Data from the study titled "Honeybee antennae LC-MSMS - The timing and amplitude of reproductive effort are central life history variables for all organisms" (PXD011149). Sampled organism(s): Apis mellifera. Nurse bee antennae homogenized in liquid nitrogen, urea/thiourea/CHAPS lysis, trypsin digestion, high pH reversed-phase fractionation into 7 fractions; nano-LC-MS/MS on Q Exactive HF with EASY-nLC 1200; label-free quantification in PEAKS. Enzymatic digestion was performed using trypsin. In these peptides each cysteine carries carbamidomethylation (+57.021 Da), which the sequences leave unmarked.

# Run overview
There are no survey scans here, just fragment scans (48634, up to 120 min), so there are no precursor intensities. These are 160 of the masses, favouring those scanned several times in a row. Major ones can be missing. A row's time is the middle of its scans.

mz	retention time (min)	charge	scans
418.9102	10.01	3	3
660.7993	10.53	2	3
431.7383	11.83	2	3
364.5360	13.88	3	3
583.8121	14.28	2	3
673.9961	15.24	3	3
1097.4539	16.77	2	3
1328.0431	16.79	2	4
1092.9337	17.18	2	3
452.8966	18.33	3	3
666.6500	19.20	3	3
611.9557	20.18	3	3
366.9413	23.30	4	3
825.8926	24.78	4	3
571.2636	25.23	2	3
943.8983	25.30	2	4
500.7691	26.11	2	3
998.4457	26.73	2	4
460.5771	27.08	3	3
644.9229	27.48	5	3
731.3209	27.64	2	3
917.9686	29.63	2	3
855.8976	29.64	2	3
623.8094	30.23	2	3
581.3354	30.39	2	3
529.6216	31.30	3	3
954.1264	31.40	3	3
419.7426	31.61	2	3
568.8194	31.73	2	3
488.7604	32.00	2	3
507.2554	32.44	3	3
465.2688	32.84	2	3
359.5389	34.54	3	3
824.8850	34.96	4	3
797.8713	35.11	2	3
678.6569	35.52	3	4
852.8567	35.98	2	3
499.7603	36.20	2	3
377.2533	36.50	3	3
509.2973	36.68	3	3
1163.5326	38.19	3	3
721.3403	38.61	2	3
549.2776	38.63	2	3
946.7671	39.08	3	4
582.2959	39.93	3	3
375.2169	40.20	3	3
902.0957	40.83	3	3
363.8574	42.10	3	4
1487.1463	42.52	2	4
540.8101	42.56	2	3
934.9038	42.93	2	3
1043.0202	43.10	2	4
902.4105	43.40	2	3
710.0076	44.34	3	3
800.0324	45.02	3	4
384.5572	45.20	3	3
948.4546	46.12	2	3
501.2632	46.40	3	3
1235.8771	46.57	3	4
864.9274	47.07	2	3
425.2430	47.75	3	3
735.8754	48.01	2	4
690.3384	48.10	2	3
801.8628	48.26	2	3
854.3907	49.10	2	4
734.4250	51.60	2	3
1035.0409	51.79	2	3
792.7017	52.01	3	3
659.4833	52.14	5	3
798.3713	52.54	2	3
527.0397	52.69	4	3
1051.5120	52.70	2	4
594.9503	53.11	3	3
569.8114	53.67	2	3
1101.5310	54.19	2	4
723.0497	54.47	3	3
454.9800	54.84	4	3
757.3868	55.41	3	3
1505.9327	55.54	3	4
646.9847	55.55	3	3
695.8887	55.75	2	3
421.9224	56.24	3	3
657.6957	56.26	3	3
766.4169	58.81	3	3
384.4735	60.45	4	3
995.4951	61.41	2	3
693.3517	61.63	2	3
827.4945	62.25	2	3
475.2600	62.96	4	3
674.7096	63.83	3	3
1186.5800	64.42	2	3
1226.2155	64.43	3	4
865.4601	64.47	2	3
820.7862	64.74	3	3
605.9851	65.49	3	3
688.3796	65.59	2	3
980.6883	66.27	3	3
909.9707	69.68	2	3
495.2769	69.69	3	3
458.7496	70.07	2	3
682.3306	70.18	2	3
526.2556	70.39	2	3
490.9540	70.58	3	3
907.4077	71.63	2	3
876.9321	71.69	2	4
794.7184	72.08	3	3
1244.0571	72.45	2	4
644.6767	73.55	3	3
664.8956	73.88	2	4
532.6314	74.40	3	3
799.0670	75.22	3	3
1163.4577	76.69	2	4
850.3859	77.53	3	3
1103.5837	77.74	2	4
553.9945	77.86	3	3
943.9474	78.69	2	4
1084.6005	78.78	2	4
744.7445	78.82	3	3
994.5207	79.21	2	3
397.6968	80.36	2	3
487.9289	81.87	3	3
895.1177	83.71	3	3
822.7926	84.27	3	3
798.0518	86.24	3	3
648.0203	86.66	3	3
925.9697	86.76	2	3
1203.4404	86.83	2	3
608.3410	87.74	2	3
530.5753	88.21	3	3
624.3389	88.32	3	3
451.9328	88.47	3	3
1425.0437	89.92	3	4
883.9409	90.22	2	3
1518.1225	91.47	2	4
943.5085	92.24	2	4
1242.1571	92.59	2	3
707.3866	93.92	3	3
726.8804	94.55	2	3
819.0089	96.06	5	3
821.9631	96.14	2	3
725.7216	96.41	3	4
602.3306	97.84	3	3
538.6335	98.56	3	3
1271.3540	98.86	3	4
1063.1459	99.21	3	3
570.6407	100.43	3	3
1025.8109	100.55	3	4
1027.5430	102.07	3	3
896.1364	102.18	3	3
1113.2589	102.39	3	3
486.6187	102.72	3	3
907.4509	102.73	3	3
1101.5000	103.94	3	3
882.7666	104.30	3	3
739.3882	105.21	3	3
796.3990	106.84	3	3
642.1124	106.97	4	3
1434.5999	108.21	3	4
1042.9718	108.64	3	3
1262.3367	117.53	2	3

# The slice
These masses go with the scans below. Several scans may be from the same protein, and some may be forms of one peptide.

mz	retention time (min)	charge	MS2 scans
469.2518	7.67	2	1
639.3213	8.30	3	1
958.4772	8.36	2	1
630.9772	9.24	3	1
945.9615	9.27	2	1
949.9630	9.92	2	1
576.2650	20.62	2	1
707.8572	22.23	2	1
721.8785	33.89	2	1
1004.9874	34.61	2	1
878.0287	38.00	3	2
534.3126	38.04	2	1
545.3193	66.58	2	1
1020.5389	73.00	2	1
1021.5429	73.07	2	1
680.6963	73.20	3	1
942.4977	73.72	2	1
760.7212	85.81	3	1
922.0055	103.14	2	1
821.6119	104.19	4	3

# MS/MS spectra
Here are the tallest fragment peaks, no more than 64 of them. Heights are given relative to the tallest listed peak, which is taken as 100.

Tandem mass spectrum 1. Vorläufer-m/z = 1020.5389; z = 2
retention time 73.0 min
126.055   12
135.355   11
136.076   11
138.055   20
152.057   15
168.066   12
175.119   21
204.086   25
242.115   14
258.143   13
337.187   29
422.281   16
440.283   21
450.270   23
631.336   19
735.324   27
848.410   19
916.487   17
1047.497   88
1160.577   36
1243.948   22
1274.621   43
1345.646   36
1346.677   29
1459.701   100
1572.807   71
Call: IGPSILNANLAQLSEESQR
Confidence in the match: very strong
Alternatives: none
Protein: Ribulose-phosphate 3-epimerase (LOC107965225, A0A7M7MRC6)
Peak assignments:
- 175.119: y1
- 735.324: y6
- 848.410: y7
- 1047.497: y9
- 1160.577: y10
- 1274.621: y11
- 1345.646: y12
- 1459.701: y13
- 1572.807: y14
- 337.187: b4-H2O
- 450.270: b5-H2O

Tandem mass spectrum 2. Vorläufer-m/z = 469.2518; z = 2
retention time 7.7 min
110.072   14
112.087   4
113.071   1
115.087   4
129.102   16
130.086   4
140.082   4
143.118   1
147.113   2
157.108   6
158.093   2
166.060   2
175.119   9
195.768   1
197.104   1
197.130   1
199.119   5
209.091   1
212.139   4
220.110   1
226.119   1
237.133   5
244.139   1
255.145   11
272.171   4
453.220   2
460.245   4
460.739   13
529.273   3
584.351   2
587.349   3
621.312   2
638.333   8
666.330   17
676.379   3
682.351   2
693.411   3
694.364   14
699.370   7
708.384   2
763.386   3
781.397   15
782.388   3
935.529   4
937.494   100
Call: RSPTSHPR
Confidence in the match: very strong
Alternatives: none
Protein: Histone H1.2 (LOC100577833, A0A7M7LT99)
Peak assignments:
- 175.119: y1
- 272.171: y2
- 694.364: y6
- 781.397: y7
- 244.139: b2
- 529.273: b5
- 666.330: b6
- 763.386: b7
- 157.108: y1-H2O
- 158.093: y1-NH3
- 255.145: y2-NH3
- 638.333: a6
- 460.245: p-H2O++
- 460.739: p-NH3++
- 937.494: p
- 110.072: H immonium
- 112.087: R-NH3 immonium

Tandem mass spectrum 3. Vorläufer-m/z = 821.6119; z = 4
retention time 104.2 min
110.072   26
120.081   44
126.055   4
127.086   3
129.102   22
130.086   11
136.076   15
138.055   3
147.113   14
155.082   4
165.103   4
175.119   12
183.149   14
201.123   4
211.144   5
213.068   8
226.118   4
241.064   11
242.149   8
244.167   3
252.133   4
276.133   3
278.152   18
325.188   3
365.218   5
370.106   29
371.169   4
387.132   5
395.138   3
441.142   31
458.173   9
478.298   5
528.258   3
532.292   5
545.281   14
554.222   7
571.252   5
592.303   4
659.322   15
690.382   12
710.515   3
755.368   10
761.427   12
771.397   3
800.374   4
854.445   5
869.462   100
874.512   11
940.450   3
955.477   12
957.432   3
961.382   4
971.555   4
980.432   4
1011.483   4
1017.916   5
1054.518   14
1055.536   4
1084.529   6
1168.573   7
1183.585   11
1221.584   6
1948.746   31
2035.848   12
Call: unidentified
Some peaks fit a peptide that may have been co-isolated: GPPILAEDFLDIEGQPINPWSR, 3+, precursor 822.09. Ions: b2 155.082, y1 175.119, b3 252.133, b4 365.218, y4 545.281, y5 659.322, y7 869.462, y10 1183.585

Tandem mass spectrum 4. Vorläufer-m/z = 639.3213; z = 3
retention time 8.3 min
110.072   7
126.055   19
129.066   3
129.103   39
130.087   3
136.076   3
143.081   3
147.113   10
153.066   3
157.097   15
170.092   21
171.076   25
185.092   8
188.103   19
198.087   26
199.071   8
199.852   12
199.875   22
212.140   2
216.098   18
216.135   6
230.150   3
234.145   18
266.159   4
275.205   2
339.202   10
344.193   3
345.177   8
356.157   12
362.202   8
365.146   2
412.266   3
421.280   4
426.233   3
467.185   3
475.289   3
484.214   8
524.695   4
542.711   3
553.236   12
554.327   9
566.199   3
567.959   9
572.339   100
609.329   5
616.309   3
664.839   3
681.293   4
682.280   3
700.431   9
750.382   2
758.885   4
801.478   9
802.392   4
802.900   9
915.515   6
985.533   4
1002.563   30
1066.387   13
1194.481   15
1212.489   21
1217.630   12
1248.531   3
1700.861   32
Call: QSPSGNQSQSNTKPLQSK
Confidence in the match: very strong
Alternatives: none
Protein: Uncharacterized protein LOC725061 (LOC725061, A0A7M7LKI9)
Peak assignments:
- 147.113: y1
- 234.145: y2
- 362.202: y3
- 475.289: y4
- 572.339: y5
- 700.431: y6
- 801.478: y7
- 915.515: y8
- 1002.563: y9
- 1217.630: y11
- 609.329: y11++
- 758.885: y14++
- 802.392: y15++
- 1700.861: y16
- 216.098: b2
- 129.103: y1-H2O
- 130.087: y1-NH3
- 216.135: y2-H2O
- 344.193: y3-H2O
- 345.177: y3-NH3
- 554.327: y5-H2O
- 985.533: y9-NH3
- 664.839: y12-NH3++
- 750.382: y14-NH3++
- 198.087: b2-H2O
- 199.071: b2-NH3
- 553.236: b6-H2O
- 681.293: b7-H2O
- 682.280: b7-NH3
- 188.103: a2
- 157.097: internal SP-CO
- 185.092: internal SP
- 212.140: internal TK-H2O
- 230.150: internal TK
- 339.202: internal PLQ
- 356.157: internal PSGN
- 426.233: internal PLQS
- 484.214: internal PSGNQ

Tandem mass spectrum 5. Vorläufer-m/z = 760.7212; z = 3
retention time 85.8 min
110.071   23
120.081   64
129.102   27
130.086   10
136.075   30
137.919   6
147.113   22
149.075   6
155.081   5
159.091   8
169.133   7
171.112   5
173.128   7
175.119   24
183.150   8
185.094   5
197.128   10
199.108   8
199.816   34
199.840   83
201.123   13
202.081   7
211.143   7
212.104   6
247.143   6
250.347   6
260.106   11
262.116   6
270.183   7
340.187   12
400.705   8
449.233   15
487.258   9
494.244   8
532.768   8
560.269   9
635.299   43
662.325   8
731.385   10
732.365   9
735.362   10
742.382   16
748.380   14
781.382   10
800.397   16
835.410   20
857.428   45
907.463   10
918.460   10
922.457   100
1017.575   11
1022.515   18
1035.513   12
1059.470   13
Call: MQESILSNLTQISSLGESSQK
Confidence in the match: strong
Alternatives: none
Protein: Uncharacterized protein LOC725061 (LOC725061, A0A7M7LKI9)
Peak assignments:
- 147.113: y1
- 449.233: y4
- 635.299: y6
- 748.380: y7
- 835.410: y8
- 922.457: y9
- 1035.513: y10
- 260.106: b2
- 129.102: y1-H2O
- 130.086: y1-NH3
- 560.269: y5-H2O
- 781.382: y15-NH3++

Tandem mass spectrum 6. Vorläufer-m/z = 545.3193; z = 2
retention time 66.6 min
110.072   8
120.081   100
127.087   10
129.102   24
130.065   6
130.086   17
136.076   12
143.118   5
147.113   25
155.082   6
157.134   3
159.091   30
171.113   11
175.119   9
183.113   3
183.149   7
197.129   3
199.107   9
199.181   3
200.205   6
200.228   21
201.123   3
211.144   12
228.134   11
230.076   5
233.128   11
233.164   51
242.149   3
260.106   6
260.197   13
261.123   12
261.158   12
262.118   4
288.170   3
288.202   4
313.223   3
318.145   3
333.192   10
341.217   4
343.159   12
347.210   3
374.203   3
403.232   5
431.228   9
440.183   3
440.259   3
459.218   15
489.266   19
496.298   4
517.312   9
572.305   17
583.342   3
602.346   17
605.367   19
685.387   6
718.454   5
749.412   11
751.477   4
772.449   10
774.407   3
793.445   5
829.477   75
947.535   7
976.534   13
Call: LFGGLINDIK
Confidence in the match: very strong
Alternatives: none
Protein: Anion exchange protein (LOC409792, A0A7M7MW49)
Peak assignments:
- 147.113: y1
- 260.197: y2
- 489.266: y4
- 602.346: y5
- 772.449: y7
- 829.477: y8
- 976.534: y9
- 261.158: b2
- 129.102: y1-H2O
- 130.086: y1-NH3
- 233.164: a2
- 143.118: internal GL-CO
- 171.113: internal GL
- 228.134: internal IN
- 230.076: internal ND
- 262.118: internal FGG
- 341.217: internal LIN
- 343.159: internal IND
- 120.081: F immonium

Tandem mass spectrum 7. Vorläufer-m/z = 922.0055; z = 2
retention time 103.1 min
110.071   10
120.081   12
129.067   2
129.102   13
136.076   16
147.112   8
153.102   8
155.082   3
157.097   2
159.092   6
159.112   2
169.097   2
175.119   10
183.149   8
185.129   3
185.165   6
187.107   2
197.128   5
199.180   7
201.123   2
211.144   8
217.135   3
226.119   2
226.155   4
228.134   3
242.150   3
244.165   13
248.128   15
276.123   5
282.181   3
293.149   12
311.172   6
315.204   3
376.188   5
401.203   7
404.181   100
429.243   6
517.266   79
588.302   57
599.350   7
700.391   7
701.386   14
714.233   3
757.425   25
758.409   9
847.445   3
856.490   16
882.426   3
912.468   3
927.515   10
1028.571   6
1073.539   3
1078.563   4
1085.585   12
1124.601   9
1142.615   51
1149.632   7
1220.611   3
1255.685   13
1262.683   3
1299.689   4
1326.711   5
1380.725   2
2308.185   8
Call: unknown

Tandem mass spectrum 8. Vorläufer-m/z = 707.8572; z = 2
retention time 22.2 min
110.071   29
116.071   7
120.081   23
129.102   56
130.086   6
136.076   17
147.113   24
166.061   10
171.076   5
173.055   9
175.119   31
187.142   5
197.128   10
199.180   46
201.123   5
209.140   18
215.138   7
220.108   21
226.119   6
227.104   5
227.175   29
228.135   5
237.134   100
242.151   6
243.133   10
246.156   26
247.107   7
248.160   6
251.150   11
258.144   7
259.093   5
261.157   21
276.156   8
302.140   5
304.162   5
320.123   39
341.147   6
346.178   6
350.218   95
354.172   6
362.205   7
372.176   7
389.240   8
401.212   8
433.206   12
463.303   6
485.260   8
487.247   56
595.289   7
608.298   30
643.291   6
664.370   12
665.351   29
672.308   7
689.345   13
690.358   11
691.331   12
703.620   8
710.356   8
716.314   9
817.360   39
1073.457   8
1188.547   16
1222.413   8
Call: LLEEISNEPENK
Confidence in the match: very strong
Alternatives: none
Protein: RNA helicase (LOC726768, A0A7M7GRP4)
Peak assignments:
- 147.113: y1
- 261.157: y2
- 487.247: y4
- 817.360: y7
- 1188.547: y10
- 227.175: b2
- 485.260: b4
- 129.102: y1-H2O
- 130.086: y1-NH3
- 199.180: a2
- 341.147: internal NEP
- 372.176: internal LEE

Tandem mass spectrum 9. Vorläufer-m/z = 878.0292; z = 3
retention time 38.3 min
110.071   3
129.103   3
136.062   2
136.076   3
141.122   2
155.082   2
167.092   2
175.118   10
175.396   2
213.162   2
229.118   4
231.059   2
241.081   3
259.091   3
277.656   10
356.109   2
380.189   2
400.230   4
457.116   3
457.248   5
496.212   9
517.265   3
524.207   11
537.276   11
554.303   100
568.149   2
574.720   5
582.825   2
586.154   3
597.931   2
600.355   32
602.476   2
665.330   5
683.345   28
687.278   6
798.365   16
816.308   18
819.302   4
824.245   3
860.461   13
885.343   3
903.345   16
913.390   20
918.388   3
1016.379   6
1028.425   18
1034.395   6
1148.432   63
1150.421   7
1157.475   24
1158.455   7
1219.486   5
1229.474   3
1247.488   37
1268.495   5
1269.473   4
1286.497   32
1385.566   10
Call: DDVGHYESMNVVEEDDDEPGPQR
Confidence in the match: very strong
Alternatives: none
Protein: RNA-binding protein 8A (411778, A0A7M7R8I1)
Peak assignments:
- 175.118: y1
- 400.230: y3
- 457.248: y4
- 554.303: y5
- 277.656: y5++
- 683.345: y6
- 798.365: y7
- 913.390: y8
- 1028.425: y9
- 1157.475: y10
- 1286.497: y11
- 1385.566: y12
- 231.059: b2
- 524.207: b5
- 687.278: b6
- 816.308: b7
- 903.345: b8
- 1034.395: b9
- 1148.432: b10
- 574.720: b10++
- 1247.488: b11
- 1229.474: b22++
- 537.276: y5-NH3
- 665.330: y6-H2O
- 1268.495: y11-H2O
- 1269.473: y11-NH3
- 885.343: b8-H2O
- 1016.379: b9-H2O
- 496.212: a5
- 155.082: internal PG
- 229.118: internal VE
- 241.081: internal EE-H2O
- 259.091: internal EE
- 380.189: internal PGPQ
- 110.071: H immonium
- 136.076: Y immonium

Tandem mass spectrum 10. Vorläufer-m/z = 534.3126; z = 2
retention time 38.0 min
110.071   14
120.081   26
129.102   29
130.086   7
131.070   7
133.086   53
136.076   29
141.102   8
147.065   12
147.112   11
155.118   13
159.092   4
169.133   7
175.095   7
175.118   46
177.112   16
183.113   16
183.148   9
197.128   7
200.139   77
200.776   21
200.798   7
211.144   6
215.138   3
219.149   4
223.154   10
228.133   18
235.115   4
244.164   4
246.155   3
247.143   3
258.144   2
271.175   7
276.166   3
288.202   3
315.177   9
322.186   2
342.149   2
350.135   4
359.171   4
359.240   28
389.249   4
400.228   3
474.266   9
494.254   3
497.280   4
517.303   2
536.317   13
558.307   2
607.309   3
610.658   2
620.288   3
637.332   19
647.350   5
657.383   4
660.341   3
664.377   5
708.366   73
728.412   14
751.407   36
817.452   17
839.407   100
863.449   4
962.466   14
Call: none found
Some peaks fit a peptide that may have been co-isolated: NLMAYDLAR, 2+, precursor 533.77. Ions: y1 175.118, b2 228.133, y2 246.155, y3 359.240, y4 474.266, y5 637.332, y6 708.366, y7 839.407

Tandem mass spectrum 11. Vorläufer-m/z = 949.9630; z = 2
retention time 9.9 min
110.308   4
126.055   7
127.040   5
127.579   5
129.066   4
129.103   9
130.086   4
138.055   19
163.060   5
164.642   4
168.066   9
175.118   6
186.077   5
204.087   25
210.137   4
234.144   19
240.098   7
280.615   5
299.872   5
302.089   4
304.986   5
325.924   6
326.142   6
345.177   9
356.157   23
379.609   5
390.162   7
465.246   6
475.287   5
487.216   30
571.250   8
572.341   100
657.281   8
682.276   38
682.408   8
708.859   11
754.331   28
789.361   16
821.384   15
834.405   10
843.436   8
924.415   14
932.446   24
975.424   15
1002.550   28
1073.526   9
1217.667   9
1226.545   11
Relative to scan 4, the neutral mass is about 17.03 Da lighter. Recurring here: that scan's y2, y4, y5 and y9.
Call: [Gln->pyro-Glu]-QSPSGNQSQSNTKPLQSK
Confidence in the match: strong
Alternatives: none
Protein: Uncharacterized protein LOC725061 (LOC725061, A0A7M7LKI9)
Peak assignments:
- 234.144: y2
- 475.287: y4
- 572.341: y5
- 1002.550: y9
- 682.276: b7
- 129.103: y1-H2O
- 130.086: y1-NH3
- 345.177: y3-NH3
- 356.157: internal PSGN
- 571.250: internal PSGNQS

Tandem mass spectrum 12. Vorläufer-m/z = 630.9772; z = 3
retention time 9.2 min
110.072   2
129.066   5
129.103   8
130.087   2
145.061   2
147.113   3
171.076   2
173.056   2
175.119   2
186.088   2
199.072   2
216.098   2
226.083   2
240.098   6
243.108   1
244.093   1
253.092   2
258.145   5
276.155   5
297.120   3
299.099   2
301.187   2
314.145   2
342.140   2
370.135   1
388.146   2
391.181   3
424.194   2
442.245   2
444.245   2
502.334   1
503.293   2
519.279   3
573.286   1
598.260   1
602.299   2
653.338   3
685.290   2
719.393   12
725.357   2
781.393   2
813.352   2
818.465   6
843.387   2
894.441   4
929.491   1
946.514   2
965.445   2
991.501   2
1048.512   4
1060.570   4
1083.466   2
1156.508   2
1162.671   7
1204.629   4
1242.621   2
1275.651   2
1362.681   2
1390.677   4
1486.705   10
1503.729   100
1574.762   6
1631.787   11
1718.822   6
Call: QQGQSSSQNQVSLKDEK
Confidence in the match: very strong
Alternatives: none
Protein: Uncharacterized protein LOC725061 (LOC725061, A0A7M7LKI9)
Peak assignments:
- 147.113: y1
- 276.155: y2
- 391.181: y3
- 519.279: y4
- 719.393: y6
- 818.465: y7
- 946.514: y8
- 1060.570: y9
- 1275.651: y11
- 1362.681: y12
- 725.357: y13++
- 314.145: b3
- 129.103: y1-H2O
- 130.087: y1-NH3
- 258.145: y2-H2O
- 929.491: y8-NH3
- 240.098: b2-NH3
- 297.120: b3-NH3
- 424.194: b4-H2O
- 598.260: b6-H2O
- 685.290: b7-H2O
- 813.352: b8-H2O
- 444.245: internal SLKD

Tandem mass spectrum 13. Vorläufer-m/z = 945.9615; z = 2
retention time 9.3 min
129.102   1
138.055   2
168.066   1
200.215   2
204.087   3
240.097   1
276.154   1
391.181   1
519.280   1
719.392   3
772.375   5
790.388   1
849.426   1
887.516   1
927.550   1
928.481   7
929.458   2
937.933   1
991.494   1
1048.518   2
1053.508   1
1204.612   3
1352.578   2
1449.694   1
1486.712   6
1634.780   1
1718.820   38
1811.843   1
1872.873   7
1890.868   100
The same neutral mass as scan 12, in a different charge state and at about the same time. Shared peaks include that scan's y2, y3, y4 and y6.
Call: QQGQSSSQNQVSLKDEK
Confidence in the match: strong
Alternatives: none
Protein: Uncharacterized protein LOC725061 (LOC725061, A0A7M7LKI9)
Peak assignments:
- 276.154: y2
- 391.181: y3
- 519.280: y4
- 719.392: y6
- 1449.694: y13
- 1634.780: y15
- 129.102: y1-H2O
- 240.097: b2-NH3

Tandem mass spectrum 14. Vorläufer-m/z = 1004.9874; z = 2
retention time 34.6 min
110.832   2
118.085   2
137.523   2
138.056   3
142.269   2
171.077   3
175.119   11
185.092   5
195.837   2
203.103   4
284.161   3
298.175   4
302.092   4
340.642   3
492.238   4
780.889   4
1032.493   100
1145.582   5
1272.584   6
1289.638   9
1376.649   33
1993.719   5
Call: TTLSTESGSIPNSIESTER
Confidence in the match: strong
Alternatives: none
Protein: Endosome-associated-trafficking regulator 1 (LOC724357, A0A7M7FYU3)
Peak assignments:
- 175.119: y1
- 492.238: y4
- 1032.493: y9
- 1145.582: y10
- 1289.638: y12
- 1376.649: y13
- 203.103: b2
- 185.092: b2-H2O
- 298.175: b3-H2O

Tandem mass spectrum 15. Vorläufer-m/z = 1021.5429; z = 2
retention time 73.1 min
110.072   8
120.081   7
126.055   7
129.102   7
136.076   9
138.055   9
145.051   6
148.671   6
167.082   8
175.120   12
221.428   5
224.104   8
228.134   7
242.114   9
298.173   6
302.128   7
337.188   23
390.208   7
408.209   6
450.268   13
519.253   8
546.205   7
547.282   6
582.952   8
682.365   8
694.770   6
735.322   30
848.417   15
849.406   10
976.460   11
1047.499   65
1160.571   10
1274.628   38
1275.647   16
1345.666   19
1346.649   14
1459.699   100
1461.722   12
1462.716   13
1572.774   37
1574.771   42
Call: IGPSILNANLAQLSEESQR isolated at M+2
Confidence in the match: very strong
Alternatives: none
Protein: Ribulose-phosphate 3-epimerase (LOC107965225, A0A7M7MRC6)
Peak assignments:
- 175.120: y1
- 390.208: y3
- 519.253: y4
- 735.322: y6
- 848.417: y7
- 976.460: y8
- 1047.499: y9
- 1160.571: y10
- 1274.628: y11
- 1345.666: y12
- 1459.699: y13
- 1572.774: y14
- 337.188: b4-H2O
- 450.268: b5-H2O
- 224.104: internal GPS-H2O
- 228.134: internal LN
- 242.114: internal GPS
- 298.173: internal PSI

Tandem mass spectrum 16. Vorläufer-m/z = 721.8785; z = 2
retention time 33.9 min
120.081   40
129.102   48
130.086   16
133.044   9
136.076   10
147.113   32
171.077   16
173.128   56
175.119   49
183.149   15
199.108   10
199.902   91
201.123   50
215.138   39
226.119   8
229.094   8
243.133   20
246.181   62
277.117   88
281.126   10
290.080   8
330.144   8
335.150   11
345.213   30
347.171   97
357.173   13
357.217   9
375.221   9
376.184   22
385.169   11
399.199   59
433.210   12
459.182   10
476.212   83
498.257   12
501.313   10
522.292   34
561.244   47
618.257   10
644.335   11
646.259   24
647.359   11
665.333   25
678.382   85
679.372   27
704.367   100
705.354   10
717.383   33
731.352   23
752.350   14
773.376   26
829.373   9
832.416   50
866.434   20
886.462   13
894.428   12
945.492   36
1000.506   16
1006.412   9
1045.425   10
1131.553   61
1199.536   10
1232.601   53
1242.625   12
Call: TVIENIENANPTK
Confidence in the match: strong
Alternatives: none
Protein: Histone H1.2 (LOC100577833, A0A7M7LT99)
Peak assignments:
- 147.113: y1
- 345.213: y3
- 644.335: y6
- 773.376: y7
- 886.462: y8
- 1000.506: y9
- 1242.625: y11
- 201.123: b2
- 129.102: y1-H2O
- 130.086: y1-NH3
- 173.128: a2

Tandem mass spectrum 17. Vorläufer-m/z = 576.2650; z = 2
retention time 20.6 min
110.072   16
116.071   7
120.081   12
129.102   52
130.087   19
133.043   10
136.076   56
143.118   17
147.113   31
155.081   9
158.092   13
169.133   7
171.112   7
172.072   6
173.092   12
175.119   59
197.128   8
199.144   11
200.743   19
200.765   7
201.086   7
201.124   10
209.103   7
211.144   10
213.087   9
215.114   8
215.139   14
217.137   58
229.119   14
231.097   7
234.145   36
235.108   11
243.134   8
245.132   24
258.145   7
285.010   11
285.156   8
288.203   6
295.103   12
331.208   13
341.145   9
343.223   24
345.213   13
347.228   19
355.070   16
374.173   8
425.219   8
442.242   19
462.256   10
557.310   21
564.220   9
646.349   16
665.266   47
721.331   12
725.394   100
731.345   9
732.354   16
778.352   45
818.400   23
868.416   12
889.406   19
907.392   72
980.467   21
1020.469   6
Call: MLEITCNDR
Confidence in the match: very strong
Alternatives: none
Protein: Ubiquitin-like protein 5 (724489, A0A7M7FYN2)
Peak assignments:
- 175.119: y1
- 564.220: y4
- 665.266: y5
- 778.352: y6
- 907.392: y7
- 1020.469: y8
- 245.132: b2
- 374.173: b3
- 158.092: y1-NH3
- 217.137: a2
- 133.043: C(cam) immonium

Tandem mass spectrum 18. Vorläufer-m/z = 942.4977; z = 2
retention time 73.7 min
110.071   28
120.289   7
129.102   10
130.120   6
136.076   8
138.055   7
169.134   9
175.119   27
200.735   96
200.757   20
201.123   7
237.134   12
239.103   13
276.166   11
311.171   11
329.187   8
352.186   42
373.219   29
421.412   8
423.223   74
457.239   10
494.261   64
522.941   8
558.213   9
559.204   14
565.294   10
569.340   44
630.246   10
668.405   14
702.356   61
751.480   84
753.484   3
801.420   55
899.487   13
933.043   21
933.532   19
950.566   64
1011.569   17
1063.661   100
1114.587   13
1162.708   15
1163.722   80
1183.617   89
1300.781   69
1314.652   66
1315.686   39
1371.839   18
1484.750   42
Call: LSQAGIMGDLTEVPVPTR
Confidence in the match: very strong
Alternatives: none
Protein: Anion exchange protein (LOC409792, A0A7M7MW49)
Peak assignments:
- 175.119: y1
- 276.166: y2
- 373.219: y3
- 569.340: y5
- 668.405: y6
- 1011.569: y9
- 1183.617: y11
- 1314.652: y12
- 1484.750: y14
- 201.123: b2
- 329.187: b3
- 457.239: b5
- 311.171: b3-H2O

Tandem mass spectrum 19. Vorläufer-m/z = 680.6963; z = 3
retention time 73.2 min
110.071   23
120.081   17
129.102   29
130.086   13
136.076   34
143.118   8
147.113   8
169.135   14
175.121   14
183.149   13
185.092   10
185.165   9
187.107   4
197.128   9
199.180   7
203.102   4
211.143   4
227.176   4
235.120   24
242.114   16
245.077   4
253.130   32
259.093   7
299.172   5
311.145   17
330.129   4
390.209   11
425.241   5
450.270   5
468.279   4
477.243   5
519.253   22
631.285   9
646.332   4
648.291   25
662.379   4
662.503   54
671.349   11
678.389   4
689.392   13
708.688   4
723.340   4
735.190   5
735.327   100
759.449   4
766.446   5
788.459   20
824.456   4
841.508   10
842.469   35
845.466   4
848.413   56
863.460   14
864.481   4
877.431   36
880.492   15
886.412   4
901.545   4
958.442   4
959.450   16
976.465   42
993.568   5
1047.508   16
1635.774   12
Same neutral mass as scan 1, at another charge and at about the same time. The peaks in common include scan 1's y1, y6, y7 and y9.
Call: IGPSILNANLAQLSEESQR
Confidence in the match: very strong
Alternatives: none
Protein: Ribulose-phosphate 3-epimerase (LOC107965225, A0A7M7MRC6)
Peak assignments:
- 175.121: y1
- 390.209: y3
- 519.253: y4
- 648.291: y5
- 735.327: y6
- 848.413: y7
- 976.465: y8
- 1047.508: y9
- 468.279: b5
- 766.446: b8
- 880.492: b9
- 993.568: b10
- 958.442: y8-H2O
- 959.450: y8-NH3
- 450.270: b5-H2O
- 678.389: b7-NH3
- 863.460: b9-NH3
- 143.118: a2
- 242.114: internal GPS
- 299.172: internal LNA

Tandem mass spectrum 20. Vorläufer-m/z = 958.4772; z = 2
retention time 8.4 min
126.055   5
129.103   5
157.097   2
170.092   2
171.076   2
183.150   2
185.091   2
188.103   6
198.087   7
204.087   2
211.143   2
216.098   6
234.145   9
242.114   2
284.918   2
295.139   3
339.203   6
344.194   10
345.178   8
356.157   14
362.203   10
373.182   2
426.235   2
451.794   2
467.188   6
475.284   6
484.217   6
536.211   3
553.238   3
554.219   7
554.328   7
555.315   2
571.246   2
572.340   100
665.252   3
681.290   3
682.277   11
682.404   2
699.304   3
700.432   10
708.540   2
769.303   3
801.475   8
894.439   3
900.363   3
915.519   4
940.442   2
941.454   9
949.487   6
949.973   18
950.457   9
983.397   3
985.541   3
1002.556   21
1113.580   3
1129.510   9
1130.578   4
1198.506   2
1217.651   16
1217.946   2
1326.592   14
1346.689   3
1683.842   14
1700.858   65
The same neutral mass as scan 4, in a different charge state and at about the same time. Recurring here: that scan's y4, y5, y6, y7, y8, y9, y11 and y16.
Call: QSPSGNQSQSNTKPLQSK
Confidence in the match: very strong
Alternatives: none
Protein: Uncharacterized protein LOC725061 (LOC725061, A0A7M7LKI9)
Peak assignments:
- 234.145: y2
- 362.203: y3
- 475.284: y4
- 572.340: y5
- 700.432: y6
- 801.475: y7
- 915.519: y8
- 1002.556: y9
- 1217.651: y11
- 1700.858: y16
- 894.439: y17++
- 216.098: b2
- 571.246: b6
- 699.304: b7
- 129.103: y1-H2O
- 344.194: y3-H2O
- 345.178: y3-NH3
- 554.328: y5-H2O
- 555.315: y5-NH3
- 985.541: y9-NH3
- 1113.580: y10-NH3
- 1683.842: y16-NH3
- 198.087: b2-H2O
- 295.139: b3-H2O
- 553.238: b6-H2O
- 554.219: b6-NH3
- 681.290: b7-H2O
- 682.277: b7-NH3
- 769.303: b8-NH3
- 1198.506: b12-H2O
- 1326.592: b13-H2O
- 188.103: a2
- 949.973: p-NH3++
- 157.097: internal SP-CO
- 183.150: internal PL-CO
- 185.091: internal SP
- 211.143: internal PL
- 242.114: internal PSG
- 339.203: internal PLQ
- 356.157: internal PSGN
- 426.235: internal PLQS
- 484.217: internal PSGNQ

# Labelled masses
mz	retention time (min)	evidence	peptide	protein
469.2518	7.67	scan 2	RSPTSHPR	Histone H1.2 (A0A7M7LT99)
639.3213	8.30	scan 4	QSPSGNQSQSNTKPLQSK	Uncharacterized protein LOC725061 (A0A7M7LKI9)
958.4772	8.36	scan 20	QSPSGNQSQSNTKPLQSK	Uncharacterized protein LOC725061 (A0A7M7LKI9)
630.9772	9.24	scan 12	QQGQSSSQNQVSLKDEK	Uncharacterized protein LOC725061 (A0A7M7LKI9)
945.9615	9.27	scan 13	QQGQSSSQNQVSLKDEK	Uncharacterized protein LOC725061 (A0A7M7LKI9)
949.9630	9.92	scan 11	[Gln->pyro-Glu]-QSPSGNQSQSNTKPLQSK	Uncharacterized protein LOC725061 (A0A7M7LKI9)
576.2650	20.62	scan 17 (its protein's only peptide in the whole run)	MLEITCNDR	Ubiquitin-like protein 5 (A0A7M7FYN2) (rests on one peptide)
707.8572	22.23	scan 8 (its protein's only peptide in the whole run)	LLEEISNEPENK	RNA helicase (A0A7M7GRP4) (rests on one peptide)
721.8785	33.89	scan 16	TVIENIENANPTK	Histone H1.2 (A0A7M7LT99)
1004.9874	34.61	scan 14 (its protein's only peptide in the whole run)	TTLSTESGSIPNSIESTER	Endosome-associated-trafficking regulator 1 (A0A7M7FYU3) (rests on one peptide)
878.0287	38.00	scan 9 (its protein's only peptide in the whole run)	DDVGHYESMNVVEEDDDEPGPQR	RNA-binding protein 8A (A0A7M7R8I1) (rests on one peptide)
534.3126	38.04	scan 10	unassigned	-
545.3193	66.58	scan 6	LFGGLINDIK	Anion exchange protein (A0A7M7MW49)
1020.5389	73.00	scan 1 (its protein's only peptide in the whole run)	IGPSILNANLAQLSEESQR	Ribulose-phosphate 3-epimerase (A0A7M7MRC6) (rests on one peptide)
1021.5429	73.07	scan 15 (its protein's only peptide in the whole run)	IGPSILNANLAQLSEESQR isolated at M+2	Ribulose-phosphate 3-epimerase (A0A7M7MRC6) (rests on one peptide)
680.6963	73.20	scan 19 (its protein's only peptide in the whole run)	IGPSILNANLAQLSEESQR	Ribulose-phosphate 3-epimerase (A0A7M7MRC6) (rests on one peptide)
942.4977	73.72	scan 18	LSQAGIMGDLTEVPVPTR	Anion exchange protein (A0A7M7MW49)
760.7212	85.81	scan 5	MQESILSNLTQISSLGESSQK	Uncharacterized protein LOC725061 (A0A7M7LKI9)
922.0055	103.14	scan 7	unassigned	-
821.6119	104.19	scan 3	unassigned	-

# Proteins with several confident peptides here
- Scans 2 and 16: 2 peptides of Histone H1.2 (LOC100577833, A0A7M7LT99). These scans cover residues 7-19 and 32-39 of its 231 residues.
- Scans 4, 5, 11, 12, 13 and 20: 3 peptides of Uncharacterized protein LOC725061 (LOC725061, A0A7M7LKI9). These scans cover residues 591-608, 662-678 and 1064-1084 of its 1217 residues.
- Scans 6 and 18: 2 peptides of Anion exchange protein (LOC409792, A0A7M7MW49). These scans cover residues 466-483 and 597-606 of its 1286 residues.